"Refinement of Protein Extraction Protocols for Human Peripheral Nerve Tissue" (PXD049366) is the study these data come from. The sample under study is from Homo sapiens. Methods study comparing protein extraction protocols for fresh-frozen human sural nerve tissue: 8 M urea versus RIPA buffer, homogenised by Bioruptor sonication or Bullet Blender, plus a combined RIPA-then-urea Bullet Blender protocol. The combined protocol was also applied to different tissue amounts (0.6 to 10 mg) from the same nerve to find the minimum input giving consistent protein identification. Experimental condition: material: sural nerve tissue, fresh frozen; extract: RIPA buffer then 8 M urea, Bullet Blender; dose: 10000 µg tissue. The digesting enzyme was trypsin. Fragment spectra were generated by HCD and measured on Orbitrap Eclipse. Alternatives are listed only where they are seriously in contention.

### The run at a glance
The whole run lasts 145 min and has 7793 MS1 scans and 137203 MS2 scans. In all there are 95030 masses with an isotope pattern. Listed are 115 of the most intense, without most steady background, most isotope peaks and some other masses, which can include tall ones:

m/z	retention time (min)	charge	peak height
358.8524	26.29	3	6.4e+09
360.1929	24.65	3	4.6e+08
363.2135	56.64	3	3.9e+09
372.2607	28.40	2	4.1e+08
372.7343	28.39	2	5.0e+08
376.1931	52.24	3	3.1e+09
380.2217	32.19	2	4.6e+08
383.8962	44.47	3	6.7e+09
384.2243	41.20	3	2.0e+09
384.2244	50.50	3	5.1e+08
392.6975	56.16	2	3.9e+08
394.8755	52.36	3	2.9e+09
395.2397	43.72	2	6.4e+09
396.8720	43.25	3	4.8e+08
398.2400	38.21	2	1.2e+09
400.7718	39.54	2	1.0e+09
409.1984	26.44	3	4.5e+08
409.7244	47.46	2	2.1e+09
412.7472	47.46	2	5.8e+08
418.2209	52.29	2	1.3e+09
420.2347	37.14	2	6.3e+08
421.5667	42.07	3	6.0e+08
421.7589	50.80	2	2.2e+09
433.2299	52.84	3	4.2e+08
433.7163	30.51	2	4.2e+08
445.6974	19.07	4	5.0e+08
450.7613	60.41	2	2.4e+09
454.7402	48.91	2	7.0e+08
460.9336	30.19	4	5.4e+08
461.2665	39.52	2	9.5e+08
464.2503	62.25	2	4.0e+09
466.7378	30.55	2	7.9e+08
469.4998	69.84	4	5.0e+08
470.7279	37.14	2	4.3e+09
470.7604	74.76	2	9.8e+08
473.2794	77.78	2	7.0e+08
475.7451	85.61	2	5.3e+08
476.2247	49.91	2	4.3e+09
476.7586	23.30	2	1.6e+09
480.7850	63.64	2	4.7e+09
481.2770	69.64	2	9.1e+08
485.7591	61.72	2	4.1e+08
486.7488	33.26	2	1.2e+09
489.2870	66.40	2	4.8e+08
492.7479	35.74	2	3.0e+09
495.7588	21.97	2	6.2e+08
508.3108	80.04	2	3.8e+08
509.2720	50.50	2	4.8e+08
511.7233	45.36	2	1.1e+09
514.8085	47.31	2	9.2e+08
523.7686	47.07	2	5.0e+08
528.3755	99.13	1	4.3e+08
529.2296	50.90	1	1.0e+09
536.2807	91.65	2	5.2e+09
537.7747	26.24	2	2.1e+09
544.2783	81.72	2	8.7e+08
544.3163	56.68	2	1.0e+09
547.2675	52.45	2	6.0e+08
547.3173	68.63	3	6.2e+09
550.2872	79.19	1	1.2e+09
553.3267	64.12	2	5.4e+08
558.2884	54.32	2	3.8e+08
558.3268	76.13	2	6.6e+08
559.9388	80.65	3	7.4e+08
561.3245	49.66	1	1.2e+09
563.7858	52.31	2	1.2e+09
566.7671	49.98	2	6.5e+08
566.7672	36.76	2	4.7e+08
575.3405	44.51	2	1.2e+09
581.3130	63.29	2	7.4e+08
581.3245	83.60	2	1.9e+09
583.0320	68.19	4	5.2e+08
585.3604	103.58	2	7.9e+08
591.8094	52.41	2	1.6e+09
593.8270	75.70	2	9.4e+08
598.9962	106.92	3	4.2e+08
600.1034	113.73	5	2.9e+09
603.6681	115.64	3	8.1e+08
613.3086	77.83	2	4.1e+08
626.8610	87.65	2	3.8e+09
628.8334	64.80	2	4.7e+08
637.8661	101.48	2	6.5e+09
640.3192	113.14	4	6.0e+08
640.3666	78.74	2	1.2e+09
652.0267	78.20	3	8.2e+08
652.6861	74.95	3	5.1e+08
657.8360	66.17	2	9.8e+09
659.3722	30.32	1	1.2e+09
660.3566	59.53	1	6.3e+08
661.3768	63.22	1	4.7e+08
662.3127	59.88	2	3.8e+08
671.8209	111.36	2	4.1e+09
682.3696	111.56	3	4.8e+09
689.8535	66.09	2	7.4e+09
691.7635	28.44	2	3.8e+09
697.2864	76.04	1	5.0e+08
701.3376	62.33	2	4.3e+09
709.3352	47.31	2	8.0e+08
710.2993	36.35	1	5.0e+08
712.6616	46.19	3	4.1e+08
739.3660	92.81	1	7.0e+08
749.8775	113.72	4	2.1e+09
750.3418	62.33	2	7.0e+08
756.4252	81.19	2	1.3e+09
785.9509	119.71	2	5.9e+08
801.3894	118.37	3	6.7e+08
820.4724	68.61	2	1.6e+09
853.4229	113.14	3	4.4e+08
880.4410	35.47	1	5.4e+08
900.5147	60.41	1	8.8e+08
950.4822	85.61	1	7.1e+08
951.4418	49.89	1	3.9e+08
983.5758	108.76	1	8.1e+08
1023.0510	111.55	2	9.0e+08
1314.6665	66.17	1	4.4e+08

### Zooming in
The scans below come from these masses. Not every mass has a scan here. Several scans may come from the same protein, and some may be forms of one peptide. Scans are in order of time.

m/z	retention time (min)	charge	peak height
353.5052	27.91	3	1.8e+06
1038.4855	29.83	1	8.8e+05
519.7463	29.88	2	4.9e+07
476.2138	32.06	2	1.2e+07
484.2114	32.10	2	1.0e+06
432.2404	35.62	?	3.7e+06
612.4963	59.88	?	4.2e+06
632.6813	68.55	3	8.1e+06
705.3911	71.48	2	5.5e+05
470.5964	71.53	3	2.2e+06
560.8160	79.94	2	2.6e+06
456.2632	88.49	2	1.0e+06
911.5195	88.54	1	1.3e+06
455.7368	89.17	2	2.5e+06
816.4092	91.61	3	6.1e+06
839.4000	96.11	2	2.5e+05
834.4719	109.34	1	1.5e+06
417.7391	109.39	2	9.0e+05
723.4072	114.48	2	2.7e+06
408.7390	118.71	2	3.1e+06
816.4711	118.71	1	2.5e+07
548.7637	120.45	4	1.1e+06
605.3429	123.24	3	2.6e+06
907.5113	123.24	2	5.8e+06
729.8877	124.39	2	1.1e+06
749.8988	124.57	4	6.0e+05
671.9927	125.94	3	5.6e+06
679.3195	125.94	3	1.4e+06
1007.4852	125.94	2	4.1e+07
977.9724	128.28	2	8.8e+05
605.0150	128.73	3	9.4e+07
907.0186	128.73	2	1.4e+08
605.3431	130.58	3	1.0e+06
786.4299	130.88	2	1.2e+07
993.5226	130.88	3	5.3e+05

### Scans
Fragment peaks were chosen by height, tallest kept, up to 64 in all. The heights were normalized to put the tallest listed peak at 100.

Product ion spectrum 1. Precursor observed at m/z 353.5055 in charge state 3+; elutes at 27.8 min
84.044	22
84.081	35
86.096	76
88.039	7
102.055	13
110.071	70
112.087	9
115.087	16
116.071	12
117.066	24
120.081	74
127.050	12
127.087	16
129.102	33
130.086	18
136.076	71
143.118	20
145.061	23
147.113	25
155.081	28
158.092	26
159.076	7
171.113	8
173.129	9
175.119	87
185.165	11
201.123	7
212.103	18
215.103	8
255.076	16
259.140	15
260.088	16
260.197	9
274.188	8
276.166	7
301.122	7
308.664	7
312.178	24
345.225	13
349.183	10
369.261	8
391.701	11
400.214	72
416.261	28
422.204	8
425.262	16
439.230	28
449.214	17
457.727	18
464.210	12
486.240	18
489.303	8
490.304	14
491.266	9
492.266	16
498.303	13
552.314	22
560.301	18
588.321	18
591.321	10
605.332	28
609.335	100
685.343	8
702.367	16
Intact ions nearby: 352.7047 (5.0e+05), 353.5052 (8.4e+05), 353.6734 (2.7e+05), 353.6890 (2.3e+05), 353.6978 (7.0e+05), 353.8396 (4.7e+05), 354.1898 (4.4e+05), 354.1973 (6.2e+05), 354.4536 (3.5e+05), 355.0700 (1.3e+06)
Assignments: {"y1": 175.119, "imm L/I": 86.096, "y6²⁺": 400.214, "imm Y": 136.076, "imm H": 110.071, "y1-NH3": 158.092, "a2": 117.066, "y2": 312.178, "b2": 145.061, "y4": 588.321, "internal PN": 212.103, "y7²⁺": 457.727, "y8²⁺": 486.240, "y7-NH3²⁺": 449.214, "y3": 425.262, "b3": 260.088, "y5": 702.367, "b2-H2O": 127.050, "y6-NH3²⁺": 391.701, "imm R-NH3": 112.087, "y5-NH3": 685.343, "imm D": 88.039}
Potential peptides:
  SGDPNYLHR, probability 99%
Protein: Serine/threonine-protein phosphatase 2A 65 kDa regulatory subunit A alpha isoform (PPP2R1A, P30153)

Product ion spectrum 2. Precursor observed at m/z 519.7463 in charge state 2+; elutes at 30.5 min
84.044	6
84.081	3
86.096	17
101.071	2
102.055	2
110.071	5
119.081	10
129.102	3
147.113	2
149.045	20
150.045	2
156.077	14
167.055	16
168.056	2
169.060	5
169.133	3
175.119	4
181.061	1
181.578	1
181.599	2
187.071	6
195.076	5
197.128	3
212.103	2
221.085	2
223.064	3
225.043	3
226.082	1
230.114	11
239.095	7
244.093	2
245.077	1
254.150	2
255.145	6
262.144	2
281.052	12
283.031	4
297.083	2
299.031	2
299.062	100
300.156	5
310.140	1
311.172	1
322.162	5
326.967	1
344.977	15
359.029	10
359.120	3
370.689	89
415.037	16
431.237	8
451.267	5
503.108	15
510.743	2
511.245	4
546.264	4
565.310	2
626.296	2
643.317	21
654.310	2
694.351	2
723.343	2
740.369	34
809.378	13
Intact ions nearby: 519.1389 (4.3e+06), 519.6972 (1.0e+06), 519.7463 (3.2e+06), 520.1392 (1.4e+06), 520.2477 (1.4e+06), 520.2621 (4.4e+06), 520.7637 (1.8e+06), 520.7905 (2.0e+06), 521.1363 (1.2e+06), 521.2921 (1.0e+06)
Assignments: {"y1": 156.077, "y7": 809.378, "b2": 230.114, "y2": 255.145, "imm E-H2O": 84.044, "y4": 451.267, "imm H": 110.071, "y5": 565.310, "imm E": 102.055, "b2-H2O": 212.103, "prec-H2O²⁺": 510.743, "imm Q": 101.071, "y6": 694.351}
Potential peptides:
  TQDENPVVH, probability 90%
Protein: Myelin basic protein (MBP, P02686)

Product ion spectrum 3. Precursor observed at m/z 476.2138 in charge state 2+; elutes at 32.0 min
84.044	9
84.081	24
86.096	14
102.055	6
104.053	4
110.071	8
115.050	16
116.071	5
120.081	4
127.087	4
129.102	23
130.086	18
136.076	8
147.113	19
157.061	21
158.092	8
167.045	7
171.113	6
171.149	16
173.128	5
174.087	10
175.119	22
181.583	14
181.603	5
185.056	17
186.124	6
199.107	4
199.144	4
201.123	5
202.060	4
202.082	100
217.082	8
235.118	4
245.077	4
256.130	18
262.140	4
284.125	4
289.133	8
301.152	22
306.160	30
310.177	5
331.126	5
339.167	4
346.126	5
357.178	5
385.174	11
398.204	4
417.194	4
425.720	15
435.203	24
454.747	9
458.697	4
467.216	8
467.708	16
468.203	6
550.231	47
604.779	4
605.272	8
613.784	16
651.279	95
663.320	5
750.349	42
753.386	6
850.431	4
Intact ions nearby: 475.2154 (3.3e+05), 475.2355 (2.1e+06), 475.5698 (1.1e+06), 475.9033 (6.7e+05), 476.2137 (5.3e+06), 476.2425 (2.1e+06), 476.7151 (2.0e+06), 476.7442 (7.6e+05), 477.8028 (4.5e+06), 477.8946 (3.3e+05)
Assignments: {"b2": 202.082, "y5": 651.279, "y4": 550.231, "y6": 750.349, "y2": 306.160, "y3": 435.203, "y1": 175.119, "b3": 301.152, "b2-NH3": 185.056, "b4-NH3": 385.174, "a2": 174.087, "imm E-H2O": 84.044, "y1-NH3": 158.092, "internal TD": 217.082, "y2-NH3": 289.133, "imm E": 102.055, "internal VT": 201.123, "internal VT-CO": 173.128, "internal TDE": 346.126, "b3-NH3": 284.125, "internal DE": 245.077, "imm M": 104.053, "y3-H2O": 417.194}
Potential peptides:
  SNVTDEMR, probability 99%
Protein: Aldehyde dehydrogenase 1A1 (ALDH1A1, P00352)

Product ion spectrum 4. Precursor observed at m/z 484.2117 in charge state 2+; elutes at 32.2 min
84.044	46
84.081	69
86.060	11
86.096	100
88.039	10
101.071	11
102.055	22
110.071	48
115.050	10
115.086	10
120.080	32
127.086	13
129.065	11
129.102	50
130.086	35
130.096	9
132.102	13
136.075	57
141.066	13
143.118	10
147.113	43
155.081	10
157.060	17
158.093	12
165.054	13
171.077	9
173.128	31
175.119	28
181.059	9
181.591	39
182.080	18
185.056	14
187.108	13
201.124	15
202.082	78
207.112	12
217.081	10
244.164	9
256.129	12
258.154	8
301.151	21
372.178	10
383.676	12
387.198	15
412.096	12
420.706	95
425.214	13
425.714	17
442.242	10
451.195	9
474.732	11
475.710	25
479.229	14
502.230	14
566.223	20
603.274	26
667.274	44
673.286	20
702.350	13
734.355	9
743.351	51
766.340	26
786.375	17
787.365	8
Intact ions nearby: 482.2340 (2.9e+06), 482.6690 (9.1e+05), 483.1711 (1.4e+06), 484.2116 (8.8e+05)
Compared with scan 3, this peptide measures about 16.00 Da heavier. Shared peaks include that scan's b2, b3 and y1. Moved by the same mass: that scan's y3 to 451.195, y4 to 566.223, y5 to 667.274, y6 to 766.340.
Assignments: {"b2": 202.082, "imm E-H2O": 84.044, "y5": 667.274, "y1": 175.119, "y6": 766.340, "y5-CH4SO": 603.274, "imm E": 102.055, "b3": 301.151, "y4": 566.223, "y3-CH4SO": 387.198, "b2-NH3": 185.056, "y1-NH3": 158.093, "y6²⁺": 383.676, "imm D": 88.039, "y3": 451.195, "y2-CH4SO": 258.154}
Potential peptides:
  SNVTDEM[Oxidation]R, probability 99%
Protein: Aldehyde dehydrogenase 1A1 (ALDH1A1, P00352)

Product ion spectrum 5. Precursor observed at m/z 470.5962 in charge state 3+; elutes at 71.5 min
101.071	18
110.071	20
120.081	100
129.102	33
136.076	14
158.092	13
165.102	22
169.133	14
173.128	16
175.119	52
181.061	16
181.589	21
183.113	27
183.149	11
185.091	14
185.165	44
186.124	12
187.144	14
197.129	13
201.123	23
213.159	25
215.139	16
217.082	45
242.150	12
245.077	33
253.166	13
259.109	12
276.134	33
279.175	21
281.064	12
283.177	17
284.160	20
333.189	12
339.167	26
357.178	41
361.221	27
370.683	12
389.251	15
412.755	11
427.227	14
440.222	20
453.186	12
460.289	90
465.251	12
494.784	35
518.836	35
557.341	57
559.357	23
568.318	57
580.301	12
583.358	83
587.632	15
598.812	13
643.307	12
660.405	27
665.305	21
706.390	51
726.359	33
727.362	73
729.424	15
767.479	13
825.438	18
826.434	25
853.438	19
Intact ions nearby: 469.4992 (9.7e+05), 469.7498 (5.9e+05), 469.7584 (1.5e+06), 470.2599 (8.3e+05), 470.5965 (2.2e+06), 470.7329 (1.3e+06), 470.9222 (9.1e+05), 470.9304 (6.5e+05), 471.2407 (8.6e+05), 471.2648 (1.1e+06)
Assignments: {"y4": 460.289, "y10²⁺": 583.358, "y5": 557.341, "y1": 175.119, "a2": 217.082, "y9²⁺": 518.836, "b2": 245.077, "y3": 361.221, "y5²⁺": 279.175, "internal PVS": 284.160, "b7": 853.438, "b7²⁺": 427.227, "y1-NH3": 158.092, "y7": 767.479, "b5": 643.307, "b6²⁺": 370.683}
Potential peptides:
  DEELRPLPVSVR, probability 99%
Protein: 26S proteasome non-ATPase regulatory subunit 2 (PSMD2, Q13200)

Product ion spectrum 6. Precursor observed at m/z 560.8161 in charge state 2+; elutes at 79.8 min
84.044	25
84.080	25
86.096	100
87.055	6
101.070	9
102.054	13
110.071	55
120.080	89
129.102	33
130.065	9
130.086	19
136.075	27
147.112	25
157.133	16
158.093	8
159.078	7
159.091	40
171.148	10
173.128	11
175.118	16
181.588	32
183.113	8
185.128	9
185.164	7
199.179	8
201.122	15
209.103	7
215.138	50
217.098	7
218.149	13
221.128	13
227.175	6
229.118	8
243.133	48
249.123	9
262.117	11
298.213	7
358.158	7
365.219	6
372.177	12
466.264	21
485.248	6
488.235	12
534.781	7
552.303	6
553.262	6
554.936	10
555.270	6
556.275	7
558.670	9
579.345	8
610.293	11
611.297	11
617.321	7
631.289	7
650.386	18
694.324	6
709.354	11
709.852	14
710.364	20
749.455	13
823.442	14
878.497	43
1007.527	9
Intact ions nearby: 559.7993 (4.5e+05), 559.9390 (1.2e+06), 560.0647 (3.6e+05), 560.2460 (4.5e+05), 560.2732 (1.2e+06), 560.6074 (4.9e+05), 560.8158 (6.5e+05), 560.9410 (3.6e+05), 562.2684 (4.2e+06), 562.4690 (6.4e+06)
Assignments: {"imm L/I": 86.096, "imm F": 120.080, "a2": 215.138, "b2": 243.133, "y8": 878.497, "y1-H2O": 129.102, "y1": 147.112, "imm K-NH3": 84.080, "imm E-H2O": 84.044, "y4": 466.264, "y1-NH3": 130.086, "y6": 650.386, "internal AI-CO": 157.133, "y2-NH3": 201.122, "y7": 749.455, "imm E": 102.054, "internal TF-CO": 221.128, "y2": 218.149, "b3": 372.177, "y9": 1007.527, "internal AI": 185.128, "internal TF": 249.123, "y5": 579.345, "internal EV": 229.118, "internal EEV": 358.158, "prec-NH3²⁺": 552.303, "y3": 365.219}
Potential peptides:
  LEEVAITFAK, probability 99%
Protein: Trifunctional enzyme subunit alpha, mitochondrial (HADHA, P40939)

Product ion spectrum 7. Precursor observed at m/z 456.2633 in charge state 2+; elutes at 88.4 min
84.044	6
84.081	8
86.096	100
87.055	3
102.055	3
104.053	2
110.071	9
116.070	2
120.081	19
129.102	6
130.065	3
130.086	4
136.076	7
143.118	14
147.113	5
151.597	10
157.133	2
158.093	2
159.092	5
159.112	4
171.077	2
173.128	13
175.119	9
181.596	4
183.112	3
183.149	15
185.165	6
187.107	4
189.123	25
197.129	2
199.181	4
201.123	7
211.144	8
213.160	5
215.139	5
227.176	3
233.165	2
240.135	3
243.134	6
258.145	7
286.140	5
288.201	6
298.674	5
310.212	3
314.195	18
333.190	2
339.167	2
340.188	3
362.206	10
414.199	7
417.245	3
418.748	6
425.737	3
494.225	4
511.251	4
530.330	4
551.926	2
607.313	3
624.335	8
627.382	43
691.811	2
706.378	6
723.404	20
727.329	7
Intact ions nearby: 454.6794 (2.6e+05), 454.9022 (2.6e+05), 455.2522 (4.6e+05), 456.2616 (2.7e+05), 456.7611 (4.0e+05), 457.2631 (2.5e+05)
Assignments: {"imm L/I": 86.096, "y2": 189.123, "b7": 723.404, "b6": 624.335, "b4": 414.199, "b2": 243.134, "b7-NH3": 706.378, "imm E-H2O": 84.044, "a2": 215.139, "b5-NH3": 494.225, "b5": 511.251, "b6-NH3": 607.313, "imm E": 102.055, "imm N": 87.055, "internal PIV": 310.212}
Potential peptides:
  LEGNPIVLG, probability 98%
Protein: Mimecan (OGN, P20774)

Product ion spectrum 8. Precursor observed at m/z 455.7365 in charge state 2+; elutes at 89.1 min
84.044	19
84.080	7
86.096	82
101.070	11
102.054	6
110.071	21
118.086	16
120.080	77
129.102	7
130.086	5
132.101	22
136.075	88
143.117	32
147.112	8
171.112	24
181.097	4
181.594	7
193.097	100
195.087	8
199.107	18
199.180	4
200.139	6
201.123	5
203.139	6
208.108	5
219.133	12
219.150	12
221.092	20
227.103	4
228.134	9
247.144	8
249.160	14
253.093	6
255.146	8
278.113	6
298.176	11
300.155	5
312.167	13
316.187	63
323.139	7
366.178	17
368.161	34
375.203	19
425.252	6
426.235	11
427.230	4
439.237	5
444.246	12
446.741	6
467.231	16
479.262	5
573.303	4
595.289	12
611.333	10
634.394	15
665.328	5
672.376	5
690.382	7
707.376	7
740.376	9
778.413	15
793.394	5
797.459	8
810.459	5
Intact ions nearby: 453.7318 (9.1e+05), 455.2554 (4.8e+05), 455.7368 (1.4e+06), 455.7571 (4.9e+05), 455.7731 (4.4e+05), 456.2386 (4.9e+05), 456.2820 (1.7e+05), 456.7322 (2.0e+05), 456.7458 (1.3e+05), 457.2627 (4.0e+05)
Assignments: {"a2": 193.097, "imm Y": 136.075, "imm F": 120.080, "y3": 316.187, "b3": 368.161, "internal PT-CO": 171.112, "b2": 221.092, "imm Q-NH3": 84.044, "internal FVQ": 375.203, "internal PT": 199.107, "y1": 118.086, "b4": 467.231, "y2": 219.133, "internal FV-CO": 219.150, "y4": 444.246, "b5": 595.289, "y4-H2O": 426.235, "imm Q": 101.070, "y3-H2O": 298.176, "internal VQ": 228.134, "internal FV": 247.144, "y6": 690.382, "internal VQ-CO": 200.139, "y2-H2O": 201.123, "y6-H2O": 672.376, "b7": 793.394, "a4": 439.237, "internal PT-H2O": 181.097}
Potential peptides:
  GYFVQPTV, probability 99%
Protein: Aldehyde dehydrogenase 1A1 (ALDH1A1, P00352)

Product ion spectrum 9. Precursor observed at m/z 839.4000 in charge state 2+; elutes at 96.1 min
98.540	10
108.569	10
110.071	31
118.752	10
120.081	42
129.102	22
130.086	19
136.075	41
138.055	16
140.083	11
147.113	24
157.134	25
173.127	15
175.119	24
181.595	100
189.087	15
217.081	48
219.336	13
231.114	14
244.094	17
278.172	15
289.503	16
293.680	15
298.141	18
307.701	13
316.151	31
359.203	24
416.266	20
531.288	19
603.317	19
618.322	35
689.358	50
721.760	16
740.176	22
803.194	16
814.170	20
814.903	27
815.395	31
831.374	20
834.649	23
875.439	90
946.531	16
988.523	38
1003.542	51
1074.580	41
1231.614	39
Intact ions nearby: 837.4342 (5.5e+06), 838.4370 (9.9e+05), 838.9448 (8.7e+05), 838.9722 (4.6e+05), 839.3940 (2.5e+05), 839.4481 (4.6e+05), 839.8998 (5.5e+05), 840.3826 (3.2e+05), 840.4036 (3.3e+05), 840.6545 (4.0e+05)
Assignments: {"y7": 875.439, "y6": 689.358, "b2": 217.081, "y10": 1231.614, "y8": 988.523, "y5": 618.322, "b3": 316.151, "y1": 175.119, "y3": 416.266, "y4": 531.288, "b3-H2O": 298.141, "a2": 189.087}
Potential peptides:
  SEVMNEIWASDQIR, probability 99%
Protein: Trifunctional enzyme subunit alpha, mitochondrial (HADHA, P40939)

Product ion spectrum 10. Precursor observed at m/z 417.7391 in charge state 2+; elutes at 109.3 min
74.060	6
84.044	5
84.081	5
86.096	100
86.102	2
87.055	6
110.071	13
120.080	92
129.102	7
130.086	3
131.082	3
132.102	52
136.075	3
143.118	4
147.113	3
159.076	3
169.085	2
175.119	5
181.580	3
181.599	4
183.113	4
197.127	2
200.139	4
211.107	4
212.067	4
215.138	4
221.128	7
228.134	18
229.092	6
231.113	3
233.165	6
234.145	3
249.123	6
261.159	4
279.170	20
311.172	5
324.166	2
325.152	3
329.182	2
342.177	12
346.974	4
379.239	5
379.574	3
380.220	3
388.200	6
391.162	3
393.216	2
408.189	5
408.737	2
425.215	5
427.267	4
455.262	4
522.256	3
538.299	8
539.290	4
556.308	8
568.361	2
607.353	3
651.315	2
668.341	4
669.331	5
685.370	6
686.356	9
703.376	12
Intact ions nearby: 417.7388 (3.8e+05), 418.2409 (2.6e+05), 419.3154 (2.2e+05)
Assignments: {"imm L/I": 86.096, "imm F": 120.080, "y1": 132.102, "y2": 279.170, "b2": 228.134, "b3": 342.177, "b6": 703.376, "b6-NH3": 686.356, "b5": 556.308, "b5-H2O": 538.299, "internal TF-CO": 221.128, "internal NN": 229.092, "b6-H2O": 685.370, "internal TF": 249.123, "imm T": 74.060, "imm N": 87.055, "internal NLT-H2O": 311.172, "b2-NH3": 211.107, "b4": 455.262, "y2-H2O": 261.159, "a2": 200.139, "a4": 427.267, "internal LT": 215.138, "b3-NH3": 325.152, "internal TF-H2O": 231.113, "y3": 380.220, "b3-H2O": 324.166, "internal NLT": 329.182, "prec-H2O²⁺": 408.737, "internal LT-H2O": 197.127}
Potential peptides:
  LNNLTFL, probability 95%
Protein: Mimecan (OGN, P20774)

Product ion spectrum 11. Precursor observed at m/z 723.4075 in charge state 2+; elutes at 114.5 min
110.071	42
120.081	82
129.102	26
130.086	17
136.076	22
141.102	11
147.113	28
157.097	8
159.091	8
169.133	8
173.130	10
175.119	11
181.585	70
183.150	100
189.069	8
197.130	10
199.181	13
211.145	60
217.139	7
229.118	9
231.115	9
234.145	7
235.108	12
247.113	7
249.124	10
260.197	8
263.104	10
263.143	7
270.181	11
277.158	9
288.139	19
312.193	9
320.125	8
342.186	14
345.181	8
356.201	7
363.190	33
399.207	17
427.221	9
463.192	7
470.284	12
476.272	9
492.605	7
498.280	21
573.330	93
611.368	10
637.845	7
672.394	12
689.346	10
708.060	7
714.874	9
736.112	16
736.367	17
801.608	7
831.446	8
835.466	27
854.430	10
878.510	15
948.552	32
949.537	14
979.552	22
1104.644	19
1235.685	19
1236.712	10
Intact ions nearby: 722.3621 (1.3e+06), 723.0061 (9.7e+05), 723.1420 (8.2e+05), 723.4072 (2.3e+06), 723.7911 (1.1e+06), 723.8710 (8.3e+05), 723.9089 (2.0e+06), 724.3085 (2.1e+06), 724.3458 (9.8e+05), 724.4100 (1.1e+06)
Assignments: {"a2": 183.150, "y5": 573.330, "b2": 211.145, "y3": 363.190, "y8": 948.552, "y1": 147.113, "y7": 835.466, "y1-H2O": 129.102, "imm Y": 136.076, "b5": 498.280, "y10": 1104.644, "y11": 1235.685, "internal MGV": 288.139, "b4": 399.207, "y1-NH3": 130.086, "b3": 342.186, "y6": 672.394, "a5": 470.284, "internal GVI": 270.181, "b6": 611.368, "internal VP": 197.130, "internal IY": 277.158, "internal PLT": 312.193, "y4": 476.272, "internal PLTD": 427.221, "y3-H2O": 345.181, "internal VP-CO": 169.133, "internal GV": 157.097, "internal MG": 189.069, "internal YV": 263.143}
Potential peptides:
  PLMGVIYVPLTDK, probability 99%
Protein: Protein-L-isoaspartate(D-aspartate) O-methyltransferase (PCMT1, P22061)

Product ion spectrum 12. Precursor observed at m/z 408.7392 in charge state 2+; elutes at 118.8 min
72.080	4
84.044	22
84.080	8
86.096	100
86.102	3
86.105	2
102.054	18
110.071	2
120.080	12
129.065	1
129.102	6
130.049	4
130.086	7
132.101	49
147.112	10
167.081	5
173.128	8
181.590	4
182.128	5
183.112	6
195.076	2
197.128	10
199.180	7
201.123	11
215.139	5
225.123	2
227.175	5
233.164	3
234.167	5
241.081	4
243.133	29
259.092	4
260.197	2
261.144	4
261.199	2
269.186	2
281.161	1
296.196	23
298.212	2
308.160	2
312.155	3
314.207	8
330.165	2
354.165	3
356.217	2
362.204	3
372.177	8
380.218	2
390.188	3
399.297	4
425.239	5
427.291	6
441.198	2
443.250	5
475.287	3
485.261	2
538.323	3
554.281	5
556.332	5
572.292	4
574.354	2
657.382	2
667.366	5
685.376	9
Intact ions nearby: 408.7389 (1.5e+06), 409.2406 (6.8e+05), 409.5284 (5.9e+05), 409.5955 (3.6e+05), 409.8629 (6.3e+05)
Assignments: {"imm L/I": 86.096, "y1": 132.101, "y2-H2O": 243.133, "b3-H2O": 296.196, "imm E-H2O": 84.044, "imm E": 102.054, "b2": 201.123, "b6": 685.376, "a2": 173.128, "y3-H2O": 372.177, "b3": 314.207, "internal LL-CO": 199.180, "b4": 427.291, "b2-H2O": 183.112, "b6-H2O": 667.366, "b5": 556.332, "internal LL": 227.175, "internal SLLE": 443.250, "internal EE": 259.092, "y2": 261.144, "a4": 399.297, "internal EE-H2O": 241.081, "b5-H2O": 538.323, "y3": 390.188, "y4-H2O": 485.261, "internal LLE": 356.217, "a6": 657.382}
Potential peptides:
  LSLLEEL, probability 95%
Protein: Mimecan (OGN, P20774) (or a close relative)

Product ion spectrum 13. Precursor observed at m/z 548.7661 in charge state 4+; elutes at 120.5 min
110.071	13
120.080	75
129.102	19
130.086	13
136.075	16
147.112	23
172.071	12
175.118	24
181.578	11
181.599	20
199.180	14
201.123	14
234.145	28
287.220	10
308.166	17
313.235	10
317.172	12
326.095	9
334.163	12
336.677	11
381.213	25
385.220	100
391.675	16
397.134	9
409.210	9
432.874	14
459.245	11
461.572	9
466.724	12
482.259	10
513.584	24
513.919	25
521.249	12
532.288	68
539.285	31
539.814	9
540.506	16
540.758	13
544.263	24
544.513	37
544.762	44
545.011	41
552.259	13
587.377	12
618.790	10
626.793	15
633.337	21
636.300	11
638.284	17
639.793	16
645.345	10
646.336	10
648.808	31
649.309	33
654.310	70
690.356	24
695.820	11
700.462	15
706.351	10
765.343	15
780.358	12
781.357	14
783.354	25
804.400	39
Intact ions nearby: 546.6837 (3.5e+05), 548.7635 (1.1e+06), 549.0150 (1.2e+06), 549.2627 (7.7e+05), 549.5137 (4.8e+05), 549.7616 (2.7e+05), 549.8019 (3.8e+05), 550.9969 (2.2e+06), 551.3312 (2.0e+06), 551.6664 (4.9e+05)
Assignments: {"b3": 385.220, "imm F": 120.080, "y6": 654.310, "b4": 532.288, "prec-NH3⁴⁺ iso1": 544.762, "prec-NH3⁴⁺ iso2": 545.011, "b7": 804.400, "prec-NH3⁴⁺": 544.513, "b11²⁺ iso1": 649.309, "b11²⁺": 648.808, "y5": 539.285, "y2": 234.145, "y3": 381.213, "y7": 783.354, "b6": 690.356, "prec-H2O⁴⁺": 544.263, "y1": 147.112, "b5": 633.337, "y1-H2O": 129.102, "b5-H2O²⁺": 308.166, "y11²⁺": 638.284, "y7-H2O": 765.343, "y1-NH3": 130.086, "y14²⁺": 780.358, "b5²⁺": 317.172, "internal GN": 172.071, "b8²⁺": 459.245, "y6-H2O": 636.300, "b6-H2O²⁺": 336.677, "y4": 482.259}
Potential peptides:
  RLDFTGNLIEDIEDGTFSK plus a sodium ion in place of a proton (+21.982 Da), site not determined, probability 90%
Protein: Mimecan (OGN, P20774)

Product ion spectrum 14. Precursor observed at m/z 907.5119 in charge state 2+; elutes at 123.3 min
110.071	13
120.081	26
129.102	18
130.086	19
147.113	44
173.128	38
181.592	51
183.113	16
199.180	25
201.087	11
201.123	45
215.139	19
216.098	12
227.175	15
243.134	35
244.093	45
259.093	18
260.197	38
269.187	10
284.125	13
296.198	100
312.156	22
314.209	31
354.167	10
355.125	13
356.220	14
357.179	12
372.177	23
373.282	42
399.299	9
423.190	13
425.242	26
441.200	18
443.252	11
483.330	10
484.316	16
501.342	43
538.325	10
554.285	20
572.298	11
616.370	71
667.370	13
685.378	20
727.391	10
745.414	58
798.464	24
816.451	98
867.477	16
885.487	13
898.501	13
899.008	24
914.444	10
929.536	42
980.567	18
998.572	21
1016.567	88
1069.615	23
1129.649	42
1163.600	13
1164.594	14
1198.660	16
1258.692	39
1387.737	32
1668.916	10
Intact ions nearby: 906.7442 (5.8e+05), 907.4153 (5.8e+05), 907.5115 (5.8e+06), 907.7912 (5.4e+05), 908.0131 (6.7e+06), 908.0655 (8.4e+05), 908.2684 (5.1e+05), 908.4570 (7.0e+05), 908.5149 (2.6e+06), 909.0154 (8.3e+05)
Relative to scan 12, this peptide measures about 997.55 Da heavier. The peaks in common include scan 12's b2, b3 and b6. Moved by the same mass: scan 12's y1 to 1129.649 (y10 here), y2 to 1258.692 (y11 here), y3 to 1387.737 (y12 here).
Assignments: {"b3-H2O": 296.198, "y7": 816.451, "y9": 1016.567, "y5": 616.370, "y6": 745.414, "b2": 201.123, "internal N[Deamidated]Q": 244.093, "y1": 147.113, "y4": 501.342, "y3": 373.282, "y10": 1129.649, "y8": 929.536, "y11": 1258.692, "y2": 260.197, "a2": 173.128, "internal LE": 243.134, "y12": 1387.737, "b3": 314.209, "internal LL-CO": 199.180, "prec-NH3²⁺": 899.008, "b7": 798.464, "internal LEE": 372.177, "b10": 1069.615, "b9": 998.572, "b6": 685.378, "y1-NH3": 130.086, "internal LE-CO": 215.139, "y1-H2O": 129.102, "b9-H2O": 980.567, "internal EE": 259.093, "b2-H2O": 183.113, "b11": 1198.660, "b8-H2O": 867.477, "y4-NH3": 484.316, "internal LL": 227.175, "internal LLE": 356.220, "b8": 885.487, "prec-H2O²⁺": 898.501, "b6-H2O": 667.370, "internal N[Deamidated]QL": 357.179, "internal N[Deamidated]Q-CO": 216.098, "internal SLLE": 443.252, "internal AE": 201.087, "y4-H2O": 483.330, "b5-H2O": 538.325, "internal LEE-H2O": 354.167}
Potential peptides:
  LSLLEELSLAEN[Deamidated]QLLK, probability 99%
Protein: Mimecan (OGN, P20774)

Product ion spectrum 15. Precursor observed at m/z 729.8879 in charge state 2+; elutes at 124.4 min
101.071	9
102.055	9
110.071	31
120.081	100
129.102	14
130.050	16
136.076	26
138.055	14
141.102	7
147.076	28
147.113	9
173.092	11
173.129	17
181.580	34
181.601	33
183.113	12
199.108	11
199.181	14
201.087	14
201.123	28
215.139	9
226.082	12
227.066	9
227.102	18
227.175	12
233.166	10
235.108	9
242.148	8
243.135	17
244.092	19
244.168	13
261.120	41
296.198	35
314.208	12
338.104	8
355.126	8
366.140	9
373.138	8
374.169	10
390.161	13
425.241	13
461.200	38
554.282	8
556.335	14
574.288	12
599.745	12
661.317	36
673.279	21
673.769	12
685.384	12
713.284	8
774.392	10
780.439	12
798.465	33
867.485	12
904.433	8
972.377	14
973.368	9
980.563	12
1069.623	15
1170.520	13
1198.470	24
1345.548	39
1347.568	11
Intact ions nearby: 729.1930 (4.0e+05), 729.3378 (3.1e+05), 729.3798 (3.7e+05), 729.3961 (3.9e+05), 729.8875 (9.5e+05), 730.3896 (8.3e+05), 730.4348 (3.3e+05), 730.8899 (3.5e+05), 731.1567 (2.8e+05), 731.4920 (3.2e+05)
Against scan 12, this peptide measures about 642.30 Da heavier. Recurring here: that scan's b2, b3, b5 and b6. Shifted by that mass: that scan's y1 to 774.392 (y7 here).
Assignments: {"y2": 261.120, "y4": 461.200, "y6": 661.317, "b3-H2O": 296.198, "b7": 798.465, "y1": 147.076, "b2": 201.123, "y2-NH3": 244.092, "a2": 173.129, "y1-NH3": 130.050, "b10": 1069.623, "b5": 556.335, "y3": 390.161, "b8-H2O": 867.485, "y5": 574.288, "b3": 314.208, "b9-H2O": 980.563, "b7-H2O": 780.439, "b6": 685.384, "b2-H2O": 183.113, "y7": 774.392, "imm E": 102.055, "imm Q": 101.071, "y3-NH3": 373.138}
Potential peptides:
  LSLLEELSLAENQ, probability 99%
Protein: Mimecan (OGN, P20774)

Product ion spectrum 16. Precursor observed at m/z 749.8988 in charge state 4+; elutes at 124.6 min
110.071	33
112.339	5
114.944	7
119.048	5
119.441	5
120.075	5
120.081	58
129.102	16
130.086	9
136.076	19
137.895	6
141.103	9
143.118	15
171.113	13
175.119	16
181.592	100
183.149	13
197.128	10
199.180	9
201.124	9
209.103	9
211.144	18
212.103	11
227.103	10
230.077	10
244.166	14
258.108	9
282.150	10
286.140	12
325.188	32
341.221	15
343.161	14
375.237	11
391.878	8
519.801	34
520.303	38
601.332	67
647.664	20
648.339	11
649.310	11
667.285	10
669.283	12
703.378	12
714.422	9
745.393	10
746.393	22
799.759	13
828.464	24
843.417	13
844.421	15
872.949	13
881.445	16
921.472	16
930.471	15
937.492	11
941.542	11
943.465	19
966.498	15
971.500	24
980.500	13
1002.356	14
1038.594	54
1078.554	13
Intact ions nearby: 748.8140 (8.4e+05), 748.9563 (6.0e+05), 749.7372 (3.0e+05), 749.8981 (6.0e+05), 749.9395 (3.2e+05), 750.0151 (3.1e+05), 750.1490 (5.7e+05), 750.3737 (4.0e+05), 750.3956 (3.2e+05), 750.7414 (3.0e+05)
Assignments: {"y5": 601.332, "imm F": 120.081, "y9": 1038.594, "y9²⁺ iso1": 520.303, "y9²⁺": 519.801, "imm H": 110.071, "internal PLN": 325.188, "y7": 828.464, "imm Y": 136.076, "y1": 175.119, "internal LNL": 341.221, "b16²⁺": 930.471, "b3": 343.161, "b8": 980.500, "y3": 375.237, "y8": 941.542, "prec-H2O⁴⁺": 745.393, "y6": 714.422, "a2": 201.124}
Potential peptides:
  LN[Deamidated]NLTFLYLDHNALESVPLNLPESLR, probability 50%
  LNN[Deamidated]LTFLYLDHNALESVPLNLPESLR, probability 30%
  LNNLTFLYLDHN[Deamidated]ALESVPLNLPESLR, probability 5%
Protein: Mimecan (OGN, P20774)

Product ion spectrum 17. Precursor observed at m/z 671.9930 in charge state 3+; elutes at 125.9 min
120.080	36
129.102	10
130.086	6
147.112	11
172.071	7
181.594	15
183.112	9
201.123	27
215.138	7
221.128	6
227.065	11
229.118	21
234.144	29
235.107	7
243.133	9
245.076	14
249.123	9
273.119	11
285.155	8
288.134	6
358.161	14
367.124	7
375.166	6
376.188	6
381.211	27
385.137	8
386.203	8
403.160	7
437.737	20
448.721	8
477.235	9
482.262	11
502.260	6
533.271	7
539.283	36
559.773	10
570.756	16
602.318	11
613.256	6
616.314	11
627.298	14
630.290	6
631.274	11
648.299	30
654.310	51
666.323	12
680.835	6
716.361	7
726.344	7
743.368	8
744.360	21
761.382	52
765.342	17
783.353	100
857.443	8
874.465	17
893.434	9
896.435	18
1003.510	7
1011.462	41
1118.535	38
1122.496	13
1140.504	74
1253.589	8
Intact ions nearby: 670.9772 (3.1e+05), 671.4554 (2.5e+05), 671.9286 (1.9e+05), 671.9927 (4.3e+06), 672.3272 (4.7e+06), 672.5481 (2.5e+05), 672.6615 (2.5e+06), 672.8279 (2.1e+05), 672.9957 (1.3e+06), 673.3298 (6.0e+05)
Relative to scan 13, the neutral mass is about 178.08 Da lighter. The peaks in common include scan 13's y1, y2, y3, y4, y5, y6 and y7.
Assignments: {"y7": 783.353, "y10": 1140.504, "b7": 761.382, "y6": 654.310, "y9": 1011.462, "b10": 1118.535, "imm F": 120.080, "y5": 539.283, "b6": 648.299, "y2": 234.144, "a2": 201.123, "y3": 381.211, "b2": 229.118, "b7-NH3": 744.360, "y8": 896.435, "b8": 874.465, "y7-H2O": 765.342, "y10²⁺": 570.756, "internal ED": 245.076, "internal IED": 358.161, "y11²⁺": 627.298, "y10-H2O": 1122.496, "prec-NH3³⁺": 666.323, "b6-NH3": 631.274, "y4": 482.262, "internal ED-H2O": 227.065, "internal TGN": 273.119, "y1": 147.112, "y1-H2O": 129.102, "internal IE": 243.133, "b4": 477.235, "y16²⁺": 893.434, "internal FT": 249.123, "y8²⁺": 448.721, "b8-NH3": 857.443, "b7-H2O": 743.368, "y11": 1253.589, "internal GNL": 285.155, "internal TGNL": 386.203, "b9": 1003.510, "internal IE-CO": 215.138, "internal GN": 172.071, "internal FS": 235.107, "b3": 376.188, "internal FT-CO": 221.128, "b6-H2O": 630.290, "y1-NH3": 130.086}
Potential peptides:
  LDFTGNLIEDIEDGTFSK, probability 99%
Protein: Mimecan (OGN, P20774)

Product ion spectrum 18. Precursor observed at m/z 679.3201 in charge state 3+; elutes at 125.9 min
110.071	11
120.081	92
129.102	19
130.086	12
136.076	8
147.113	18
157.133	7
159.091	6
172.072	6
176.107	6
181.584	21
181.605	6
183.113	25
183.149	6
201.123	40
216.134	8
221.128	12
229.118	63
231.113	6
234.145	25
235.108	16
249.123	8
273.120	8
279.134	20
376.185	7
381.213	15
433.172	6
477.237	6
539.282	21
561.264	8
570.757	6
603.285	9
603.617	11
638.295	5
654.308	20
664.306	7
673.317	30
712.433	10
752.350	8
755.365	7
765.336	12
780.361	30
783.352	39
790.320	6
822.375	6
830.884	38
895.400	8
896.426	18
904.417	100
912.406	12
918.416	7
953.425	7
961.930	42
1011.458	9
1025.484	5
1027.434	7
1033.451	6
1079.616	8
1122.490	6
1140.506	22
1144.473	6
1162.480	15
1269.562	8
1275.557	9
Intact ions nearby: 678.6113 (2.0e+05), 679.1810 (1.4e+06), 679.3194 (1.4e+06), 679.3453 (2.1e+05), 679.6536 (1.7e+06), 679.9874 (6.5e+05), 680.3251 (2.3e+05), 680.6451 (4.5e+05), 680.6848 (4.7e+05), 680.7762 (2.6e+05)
Relative to scan 17, the neutral mass is about 21.98 Da heavier. The peaks in common include scan 17's y1, y2, y3, y5, y6, y7, y8 and y9. Moved by the same mass, divided by the ion's charge: that scan's b9 to 1025.484, b10 to 1140.506, y10 to 1162.480, y11 to 1275.557, y11²⁺ to 638.295.
Assignments: {"y16²⁺": 904.417, "imm F": 120.081, "b2": 229.118, "y17²⁺": 961.930, "a2": 201.123, "y7": 783.352, "y15²⁺": 830.884, "y14²⁺": 780.361, "prec-H2O³⁺": 673.317, "y2": 234.145, "b10": 1140.506, "y5": 539.282, "y6": 654.308, "y1-H2O": 129.102, "y8": 896.426, "y1": 147.113, "internal FS": 235.108, "y10": 1162.480, "y3": 381.213, "y7-H2O": 765.336, "y1-NH3": 130.086, "internal FT-CO": 221.128, "y16³⁺ iso1": 603.617, "y9": 1011.458, "y16³⁺": 603.285, "y11": 1275.557, "internal FT": 249.123, "y16-H2O²⁺": 895.400, "internal TGN": 273.120, "y2-H2O": 216.134, "b3": 376.185, "y17-NH3²⁺": 953.425, "b4": 477.237, "internal GN": 172.072, "internal FT-H2O": 231.113, "b10-H2O": 1122.490, "y10-H2O": 1144.473, "y15-NH3²⁺": 822.375, "y11²⁺": 638.295, "b9": 1025.484}
Potential peptides:
  LDFTGNLIEDIEDGTFSK plus a sodium ion in place of a proton (+21.982 Da), site not determined, probability 90%
Protein: Mimecan (OGN, P20774)

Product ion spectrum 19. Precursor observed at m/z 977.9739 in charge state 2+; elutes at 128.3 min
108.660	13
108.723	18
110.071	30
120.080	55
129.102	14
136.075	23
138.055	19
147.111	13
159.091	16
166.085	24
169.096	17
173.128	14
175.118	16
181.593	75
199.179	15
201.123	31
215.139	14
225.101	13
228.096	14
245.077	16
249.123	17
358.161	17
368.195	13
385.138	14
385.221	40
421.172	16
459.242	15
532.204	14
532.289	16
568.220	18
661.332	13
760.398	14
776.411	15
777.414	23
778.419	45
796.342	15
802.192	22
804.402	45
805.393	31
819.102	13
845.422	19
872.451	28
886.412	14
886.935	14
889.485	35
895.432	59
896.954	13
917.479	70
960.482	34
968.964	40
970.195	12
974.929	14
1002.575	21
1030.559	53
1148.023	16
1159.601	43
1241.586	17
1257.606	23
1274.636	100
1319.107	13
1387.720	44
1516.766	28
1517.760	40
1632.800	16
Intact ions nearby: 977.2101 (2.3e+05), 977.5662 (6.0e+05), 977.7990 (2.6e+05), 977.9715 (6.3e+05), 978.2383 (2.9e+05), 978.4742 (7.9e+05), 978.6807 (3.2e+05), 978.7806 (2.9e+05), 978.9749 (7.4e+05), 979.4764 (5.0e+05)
Relative to scan 13, this peptide measures about 237.10 Da lighter. The peaks in common include scan 13's b3, b4, b7 and b8²⁺.
Assignments: {"b11": 1274.636, "b8": 917.479, "b16²⁺": 895.432, "imm F": 120.080, "b9": 1030.559, "b7": 804.402, "b12": 1387.720, "b10": 1159.601, "b13 iso1": 1517.760, "b3": 385.221, "prec-H2O²⁺": 968.964, "a8": 889.485, "b13": 1516.766, "y1": 166.085, "b11-NH3": 1257.606, "a9": 1002.575, "y5": 568.220, "y2-H2O": 249.123, "internal IED": 358.161, "y4-H2O": 421.172, "b4": 532.289, "internal ED": 245.077, "b8²⁺": 459.242, "y7": 796.342, "b16-NH3²⁺": 886.935, "b16-H2O²⁺": 886.412, "b3-NH3": 368.195}
Potential peptides:
  RLDFTGNLIEDIEDGTF, probability 99%
Protein: Mimecan (OGN, P20774)

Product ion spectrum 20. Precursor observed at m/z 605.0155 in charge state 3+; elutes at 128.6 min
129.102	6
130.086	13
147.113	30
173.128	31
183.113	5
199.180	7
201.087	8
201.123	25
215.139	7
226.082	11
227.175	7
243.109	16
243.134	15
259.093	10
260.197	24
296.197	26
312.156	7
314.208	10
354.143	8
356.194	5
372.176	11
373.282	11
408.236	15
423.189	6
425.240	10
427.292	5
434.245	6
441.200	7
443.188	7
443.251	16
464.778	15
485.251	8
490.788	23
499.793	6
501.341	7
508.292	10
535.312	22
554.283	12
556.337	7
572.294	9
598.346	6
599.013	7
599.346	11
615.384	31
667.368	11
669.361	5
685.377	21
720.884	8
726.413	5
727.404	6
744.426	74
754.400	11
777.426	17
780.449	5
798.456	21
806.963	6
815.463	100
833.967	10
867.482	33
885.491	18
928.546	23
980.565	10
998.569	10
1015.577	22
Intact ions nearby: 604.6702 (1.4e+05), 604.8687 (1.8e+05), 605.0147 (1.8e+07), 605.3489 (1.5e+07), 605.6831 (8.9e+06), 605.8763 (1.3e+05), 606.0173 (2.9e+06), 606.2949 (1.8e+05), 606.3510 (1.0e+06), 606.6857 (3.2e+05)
Compared with scan 14, this peptide measures about 0.98 Da lighter. Recurring here: that scan's b6, b7, b8, b9, y1, y2, y3 and y4. Shifted by that mass: scan 14's y5 to 615.384, y6 to 744.426, y7 to 815.463, y8 to 928.546, y9 to 1015.577.
Assignments: {"y7": 815.463, "y6": 744.426, "b8-H2O": 867.482, "y5": 615.384, "a2": 173.128, "y1": 147.113, "b3-H2O": 296.197, "b2": 201.123, "y2": 260.197, "y8": 928.546, "y9": 1015.577, "b6": 685.377, "b7": 798.456, "b8": 885.491, "internal NQ": 243.109, "internal SLLE": 443.251, "y8²⁺": 464.778, "y7²⁺": 408.236, "internal LE": 243.134, "y1-NH3": 130.086, "prec-NH3³⁺": 599.346, "y3": 373.282, "internal LEE": 372.176, "b6-H2O": 667.368, "y9²⁺": 508.292, "b9": 998.569, "b9-H2O": 980.565, "b3": 314.208, "internal EE": 259.093, "internal AE": 201.087, "internal LL-CO": 199.180, "internal AENQ": 443.188, "internal LE-CO": 215.139, "y4": 501.341, "prec-H2O³⁺": 599.013, "internal LL": 227.175, "b5": 556.337, "y1-H2O": 129.102, "y14²⁺": 806.963, "y6-NH3": 727.404, "y6-H2O": 726.413, "b2-H2O": 183.113, "b7-H2O": 780.449, "b4": 427.292, "internal NQL": 356.194}
Potential peptides:
  LSLLEELSLAENQLLK, probability 99%
Protein: Mimecan (OGN, P20774)

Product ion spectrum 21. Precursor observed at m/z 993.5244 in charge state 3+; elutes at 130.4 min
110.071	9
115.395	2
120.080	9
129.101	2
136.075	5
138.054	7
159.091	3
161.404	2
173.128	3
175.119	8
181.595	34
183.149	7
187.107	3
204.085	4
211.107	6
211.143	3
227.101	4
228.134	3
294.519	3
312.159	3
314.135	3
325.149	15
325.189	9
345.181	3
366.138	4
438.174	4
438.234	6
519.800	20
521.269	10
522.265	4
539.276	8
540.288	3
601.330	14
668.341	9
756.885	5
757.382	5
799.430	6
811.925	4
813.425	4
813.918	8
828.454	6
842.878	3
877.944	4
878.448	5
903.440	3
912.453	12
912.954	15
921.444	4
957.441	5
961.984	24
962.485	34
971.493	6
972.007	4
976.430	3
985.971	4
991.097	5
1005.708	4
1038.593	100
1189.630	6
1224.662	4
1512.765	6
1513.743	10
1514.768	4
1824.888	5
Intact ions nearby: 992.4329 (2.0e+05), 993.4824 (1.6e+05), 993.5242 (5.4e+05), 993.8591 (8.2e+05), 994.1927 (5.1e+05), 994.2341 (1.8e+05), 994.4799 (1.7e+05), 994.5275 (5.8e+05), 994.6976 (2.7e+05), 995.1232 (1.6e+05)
Assignments: {"y9": 1038.593, "b8": 962.485, "b17-H2O²⁺": 961.984, "y9²⁺": 519.800, "b16-NH3²⁺": 912.954, "b3": 325.149, "y5": 601.330, "b16-H2O²⁺": 912.453, "b5-H2O": 521.269, "internal PLN": 325.189, "imm H": 110.071, "imm F": 120.080, "b6-H2O": 668.341, "b5": 539.276, "y1": 175.119, "internal PL-CO": 183.149, "b13": 1512.765, "b2-NH3": 211.107, "b7": 799.430, "y7": 828.454, "b21²⁺": 1189.630, "b4": 438.234, "b15²⁺ iso1": 878.448, "b13²⁺ iso1": 757.382, "b13²⁺": 756.885, "b16-NH3": 1824.888, "imm Y": 136.075, "b14²⁺": 813.425, "b5-NH3": 522.265, "internal DHNA": 438.174, "b16²⁺": 921.444, "b15²⁺": 877.944, "internal PE": 227.101, "internal PES": 314.135, "b2": 228.134, "internal PL": 211.143, "internal SV": 187.107}
Potential peptides:
  LNN[Ammonia-loss]LTFLYLDHNALESVPLNLPESLR, probability 55%
  LN[Ammonia-loss]NLTFLYLDHNALESVPLNLPESLR, probability 20%
Protein: Mimecan (OGN, P20774), if the peptide is right

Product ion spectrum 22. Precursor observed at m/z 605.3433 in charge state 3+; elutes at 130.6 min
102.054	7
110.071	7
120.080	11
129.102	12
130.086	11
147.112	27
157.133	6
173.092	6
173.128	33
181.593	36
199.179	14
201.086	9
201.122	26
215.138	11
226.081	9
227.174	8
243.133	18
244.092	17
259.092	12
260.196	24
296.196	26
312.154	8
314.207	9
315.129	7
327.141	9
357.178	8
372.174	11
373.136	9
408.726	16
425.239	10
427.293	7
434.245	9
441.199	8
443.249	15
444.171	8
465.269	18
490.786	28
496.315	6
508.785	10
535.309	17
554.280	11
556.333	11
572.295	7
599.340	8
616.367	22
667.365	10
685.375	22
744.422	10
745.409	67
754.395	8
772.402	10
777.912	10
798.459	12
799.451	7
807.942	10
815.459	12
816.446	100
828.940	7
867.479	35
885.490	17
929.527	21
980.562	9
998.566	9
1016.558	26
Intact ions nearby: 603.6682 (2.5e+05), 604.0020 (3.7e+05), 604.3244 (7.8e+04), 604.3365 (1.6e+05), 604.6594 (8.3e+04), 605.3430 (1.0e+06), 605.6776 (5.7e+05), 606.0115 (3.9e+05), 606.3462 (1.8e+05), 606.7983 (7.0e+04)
The same neutral mass as scan 14, at another charge, but 7 min later. Shared peaks include scan 14's b9, y1, y2, y5, y6, y7, y8 and y9.
Assignments: {"y7": 816.446, "y6": 745.409, "b8-H2O": 867.479, "a2": 173.128, "y1": 147.112, "y9": 1016.558, "b3-H2O": 296.196, "b2": 201.122, "y2": 260.196, "y5": 616.367, "b6": 685.375, "y8": 929.527, "y8²⁺": 465.269, "internal LE": 243.133, "b8": 885.490, "internal N[Deamidated]Q": 244.092, "y7²⁺": 408.726, "internal SLLE": 443.249, "internal LL-CO": 199.179, "internal EE": 259.092, "y1-H2O": 129.102, "b7": 798.459, "internal LE-CO": 215.138, "b5": 556.333, "internal LEE": 372.174, "y1-NH3": 130.086, "b6-H2O": 667.365, "y9²⁺": 508.785, "b9": 998.566, "internal AE": 201.086, "b3": 314.207, "internal EN[Deamidated]Q": 373.136, "b9-H2O": 980.562, "internal LL": 227.174, "prec-H2O³⁺": 599.340, "internal N[Deamidated]QL": 357.178, "internal AEN[Deamidated]Q": 444.171, "b4": 427.293, "imm E": 102.054, "internal AE-CO": 173.092}
Potential peptides:
  LSLLEELSLAEN[Deamidated]QLLK, probability 55%
  LSLLEELSLAENQ[Deamidated]LLK, probability 40%
Protein: Mimecan (OGN, P20774)

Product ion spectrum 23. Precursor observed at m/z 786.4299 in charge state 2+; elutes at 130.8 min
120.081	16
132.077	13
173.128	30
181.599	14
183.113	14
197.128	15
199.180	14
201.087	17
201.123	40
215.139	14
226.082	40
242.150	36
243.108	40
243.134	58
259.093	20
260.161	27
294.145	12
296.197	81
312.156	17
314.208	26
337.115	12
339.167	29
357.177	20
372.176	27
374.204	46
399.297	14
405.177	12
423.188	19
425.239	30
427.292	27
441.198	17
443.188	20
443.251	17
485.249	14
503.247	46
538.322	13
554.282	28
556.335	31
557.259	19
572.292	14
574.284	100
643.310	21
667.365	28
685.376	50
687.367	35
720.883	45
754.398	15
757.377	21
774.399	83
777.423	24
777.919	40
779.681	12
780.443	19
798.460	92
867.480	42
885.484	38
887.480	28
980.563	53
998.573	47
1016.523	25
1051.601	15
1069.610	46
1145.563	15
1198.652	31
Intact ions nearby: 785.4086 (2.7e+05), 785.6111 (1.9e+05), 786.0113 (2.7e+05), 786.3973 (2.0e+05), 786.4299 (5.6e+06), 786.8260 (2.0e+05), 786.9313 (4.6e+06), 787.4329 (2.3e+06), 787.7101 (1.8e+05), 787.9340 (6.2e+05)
Against scan 15, the neutral mass is about 113.08 Da heavier. Recurring here: scan 15's b2, b3, b5, b6, b7 and b10. Shifted by that mass: scan 15's y1 to 260.161 (y2 here), y2 to 374.204 (y3 here), y3 to 503.247 (y4 here), y4 to 574.284 (y5 here), y5 to 687.367 (y6 here).
Assignments: {"y5": 574.284, "b7": 798.460, "y7": 774.399, "b3-H2O": 296.197, "y2-NH3": 243.134, "b9-H2O": 980.563, "b6": 685.376, "b9": 998.573, "y3": 374.204, "y4": 503.247, "b10": 1069.610, "b8-H2O": 867.480, "internal NQ": 243.108, "prec-NH3²⁺": 777.919, "b2": 201.123, "b8": 885.484, "y2-H2O": 242.150, "y6": 687.367, "b5": 556.335, "b11": 1198.652, "a2": 173.128, "y8": 887.480, "b6-H2O": 667.365, "y2": 260.161, "internal LEE": 372.176, "b4": 427.292, "b3": 314.208, "y9": 1016.523, "prec-H2O²⁺": 777.423, "y7-NH3": 757.377, "y3-NH3": 357.177, "internal EE": 259.093, "internal AENQ": 443.188, "y5-NH3": 557.259, "b7-H2O": 780.443, "internal SLLE": 443.251, "internal AE": 201.087, "b10-H2O": 1051.601, "y10": 1145.563, "a4": 399.297, "b2-H2O": 183.113, "b5-H2O": 538.322}
Potential peptides:
  LSLLEELSLAENQL, probability 99%
Protein: Mimecan (OGN, P20774)

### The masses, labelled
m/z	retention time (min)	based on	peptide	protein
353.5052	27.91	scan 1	SGDPNYLHR	PPP2R1A
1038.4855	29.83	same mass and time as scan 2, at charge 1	TQDENPVVH	MBP
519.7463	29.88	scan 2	TQDENPVVH	MBP
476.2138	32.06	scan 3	SNVTDEMR	ALDH1A1
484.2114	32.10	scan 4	SNVTDEM[Oxidation]R	ALDH1A1
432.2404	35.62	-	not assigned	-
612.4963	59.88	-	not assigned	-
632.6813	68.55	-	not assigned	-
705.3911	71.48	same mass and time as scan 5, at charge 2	DEELRPLPVSVR	PSMD2
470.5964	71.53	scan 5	DEELRPLPVSVR	PSMD2
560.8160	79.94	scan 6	LEEVAITFAK	HADHA
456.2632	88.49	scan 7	LEGNPIVLG	OGN
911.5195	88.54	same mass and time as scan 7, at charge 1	LEGNPIVLG	OGN
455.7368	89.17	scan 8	GYFVQPTV	ALDH1A1
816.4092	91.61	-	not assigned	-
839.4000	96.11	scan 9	SEVMNEIWASDQIR	HADHA
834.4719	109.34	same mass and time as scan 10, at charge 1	LNNLTFL	OGN
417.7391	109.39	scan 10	LNNLTFL	OGN
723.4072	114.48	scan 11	PLMGVIYVPLTDK	PCMT1
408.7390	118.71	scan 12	LSLLEEL	OGN (or a close relative)
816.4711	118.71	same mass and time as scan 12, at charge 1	LSLLEEL	OGN (or a close relative)
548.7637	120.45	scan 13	RLDFTGNLIEDIEDGTFSK with a sodium ion in place of a proton (+21.982 Da) (unlocalised)	OGN
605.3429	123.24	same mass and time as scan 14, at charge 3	LSLLEELSLAEN[Deamidated]QLLK	OGN
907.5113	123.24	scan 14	LSLLEELSLAEN[Deamidated]QLLK	OGN
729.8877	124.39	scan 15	LSLLEELSLAENQ	OGN
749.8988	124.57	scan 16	LN[Deamidated]NLTFLYLDHNALESVPLNLPESLR (site uncertain)	OGN
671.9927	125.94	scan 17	LDFTGNLIEDIEDGTFSK	OGN
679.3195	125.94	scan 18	LDFTGNLIEDIEDGTFSK + a sodium ion in place of a proton (+21.982 Da) (site open)	OGN
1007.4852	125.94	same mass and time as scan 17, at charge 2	LDFTGNLIEDIEDGTFSK	OGN
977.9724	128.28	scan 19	RLDFTGNLIEDIEDGTF	OGN
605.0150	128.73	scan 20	LSLLEELSLAENQLLK	OGN
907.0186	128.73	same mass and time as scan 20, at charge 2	LSLLEELSLAENQLLK	OGN
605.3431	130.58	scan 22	LSLLEELSLAEN[Deamidated]QLLK (site uncertain)	OGN
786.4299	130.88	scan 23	LSLLEELSLAENQL	OGN
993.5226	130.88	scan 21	LNN[Ammonia-loss]LTFLYLDHNALESVPLNLPESLR (uncertain)	OGN, if the peptide is right

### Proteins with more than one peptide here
- Scans 3, 4 and 8: 2 peptides of Aldehyde dehydrogenase 1A1 (ALDH1A1, P00352). These scans cover residues 379-386 and 388-395 of its 501 residues.
- Scans 6 and 9: 2 peptides of Trifunctional enzyme subunit alpha, mitochondrial (HADHA, P40939). These scans cover residues 73-86 and 240-249 of its 763 residues.
- Scans 7, 10, 12, 13, 14, 15, 16, 17, 18, 19, 20, 22 and 23: 10 peptides of Mimecan (OGN, P20774). These scans cover residues 147-181, 212-237 and 272-280 of its 298 residues. 1 of the peptides could also come from a close relative. Scan 21 may belong here too.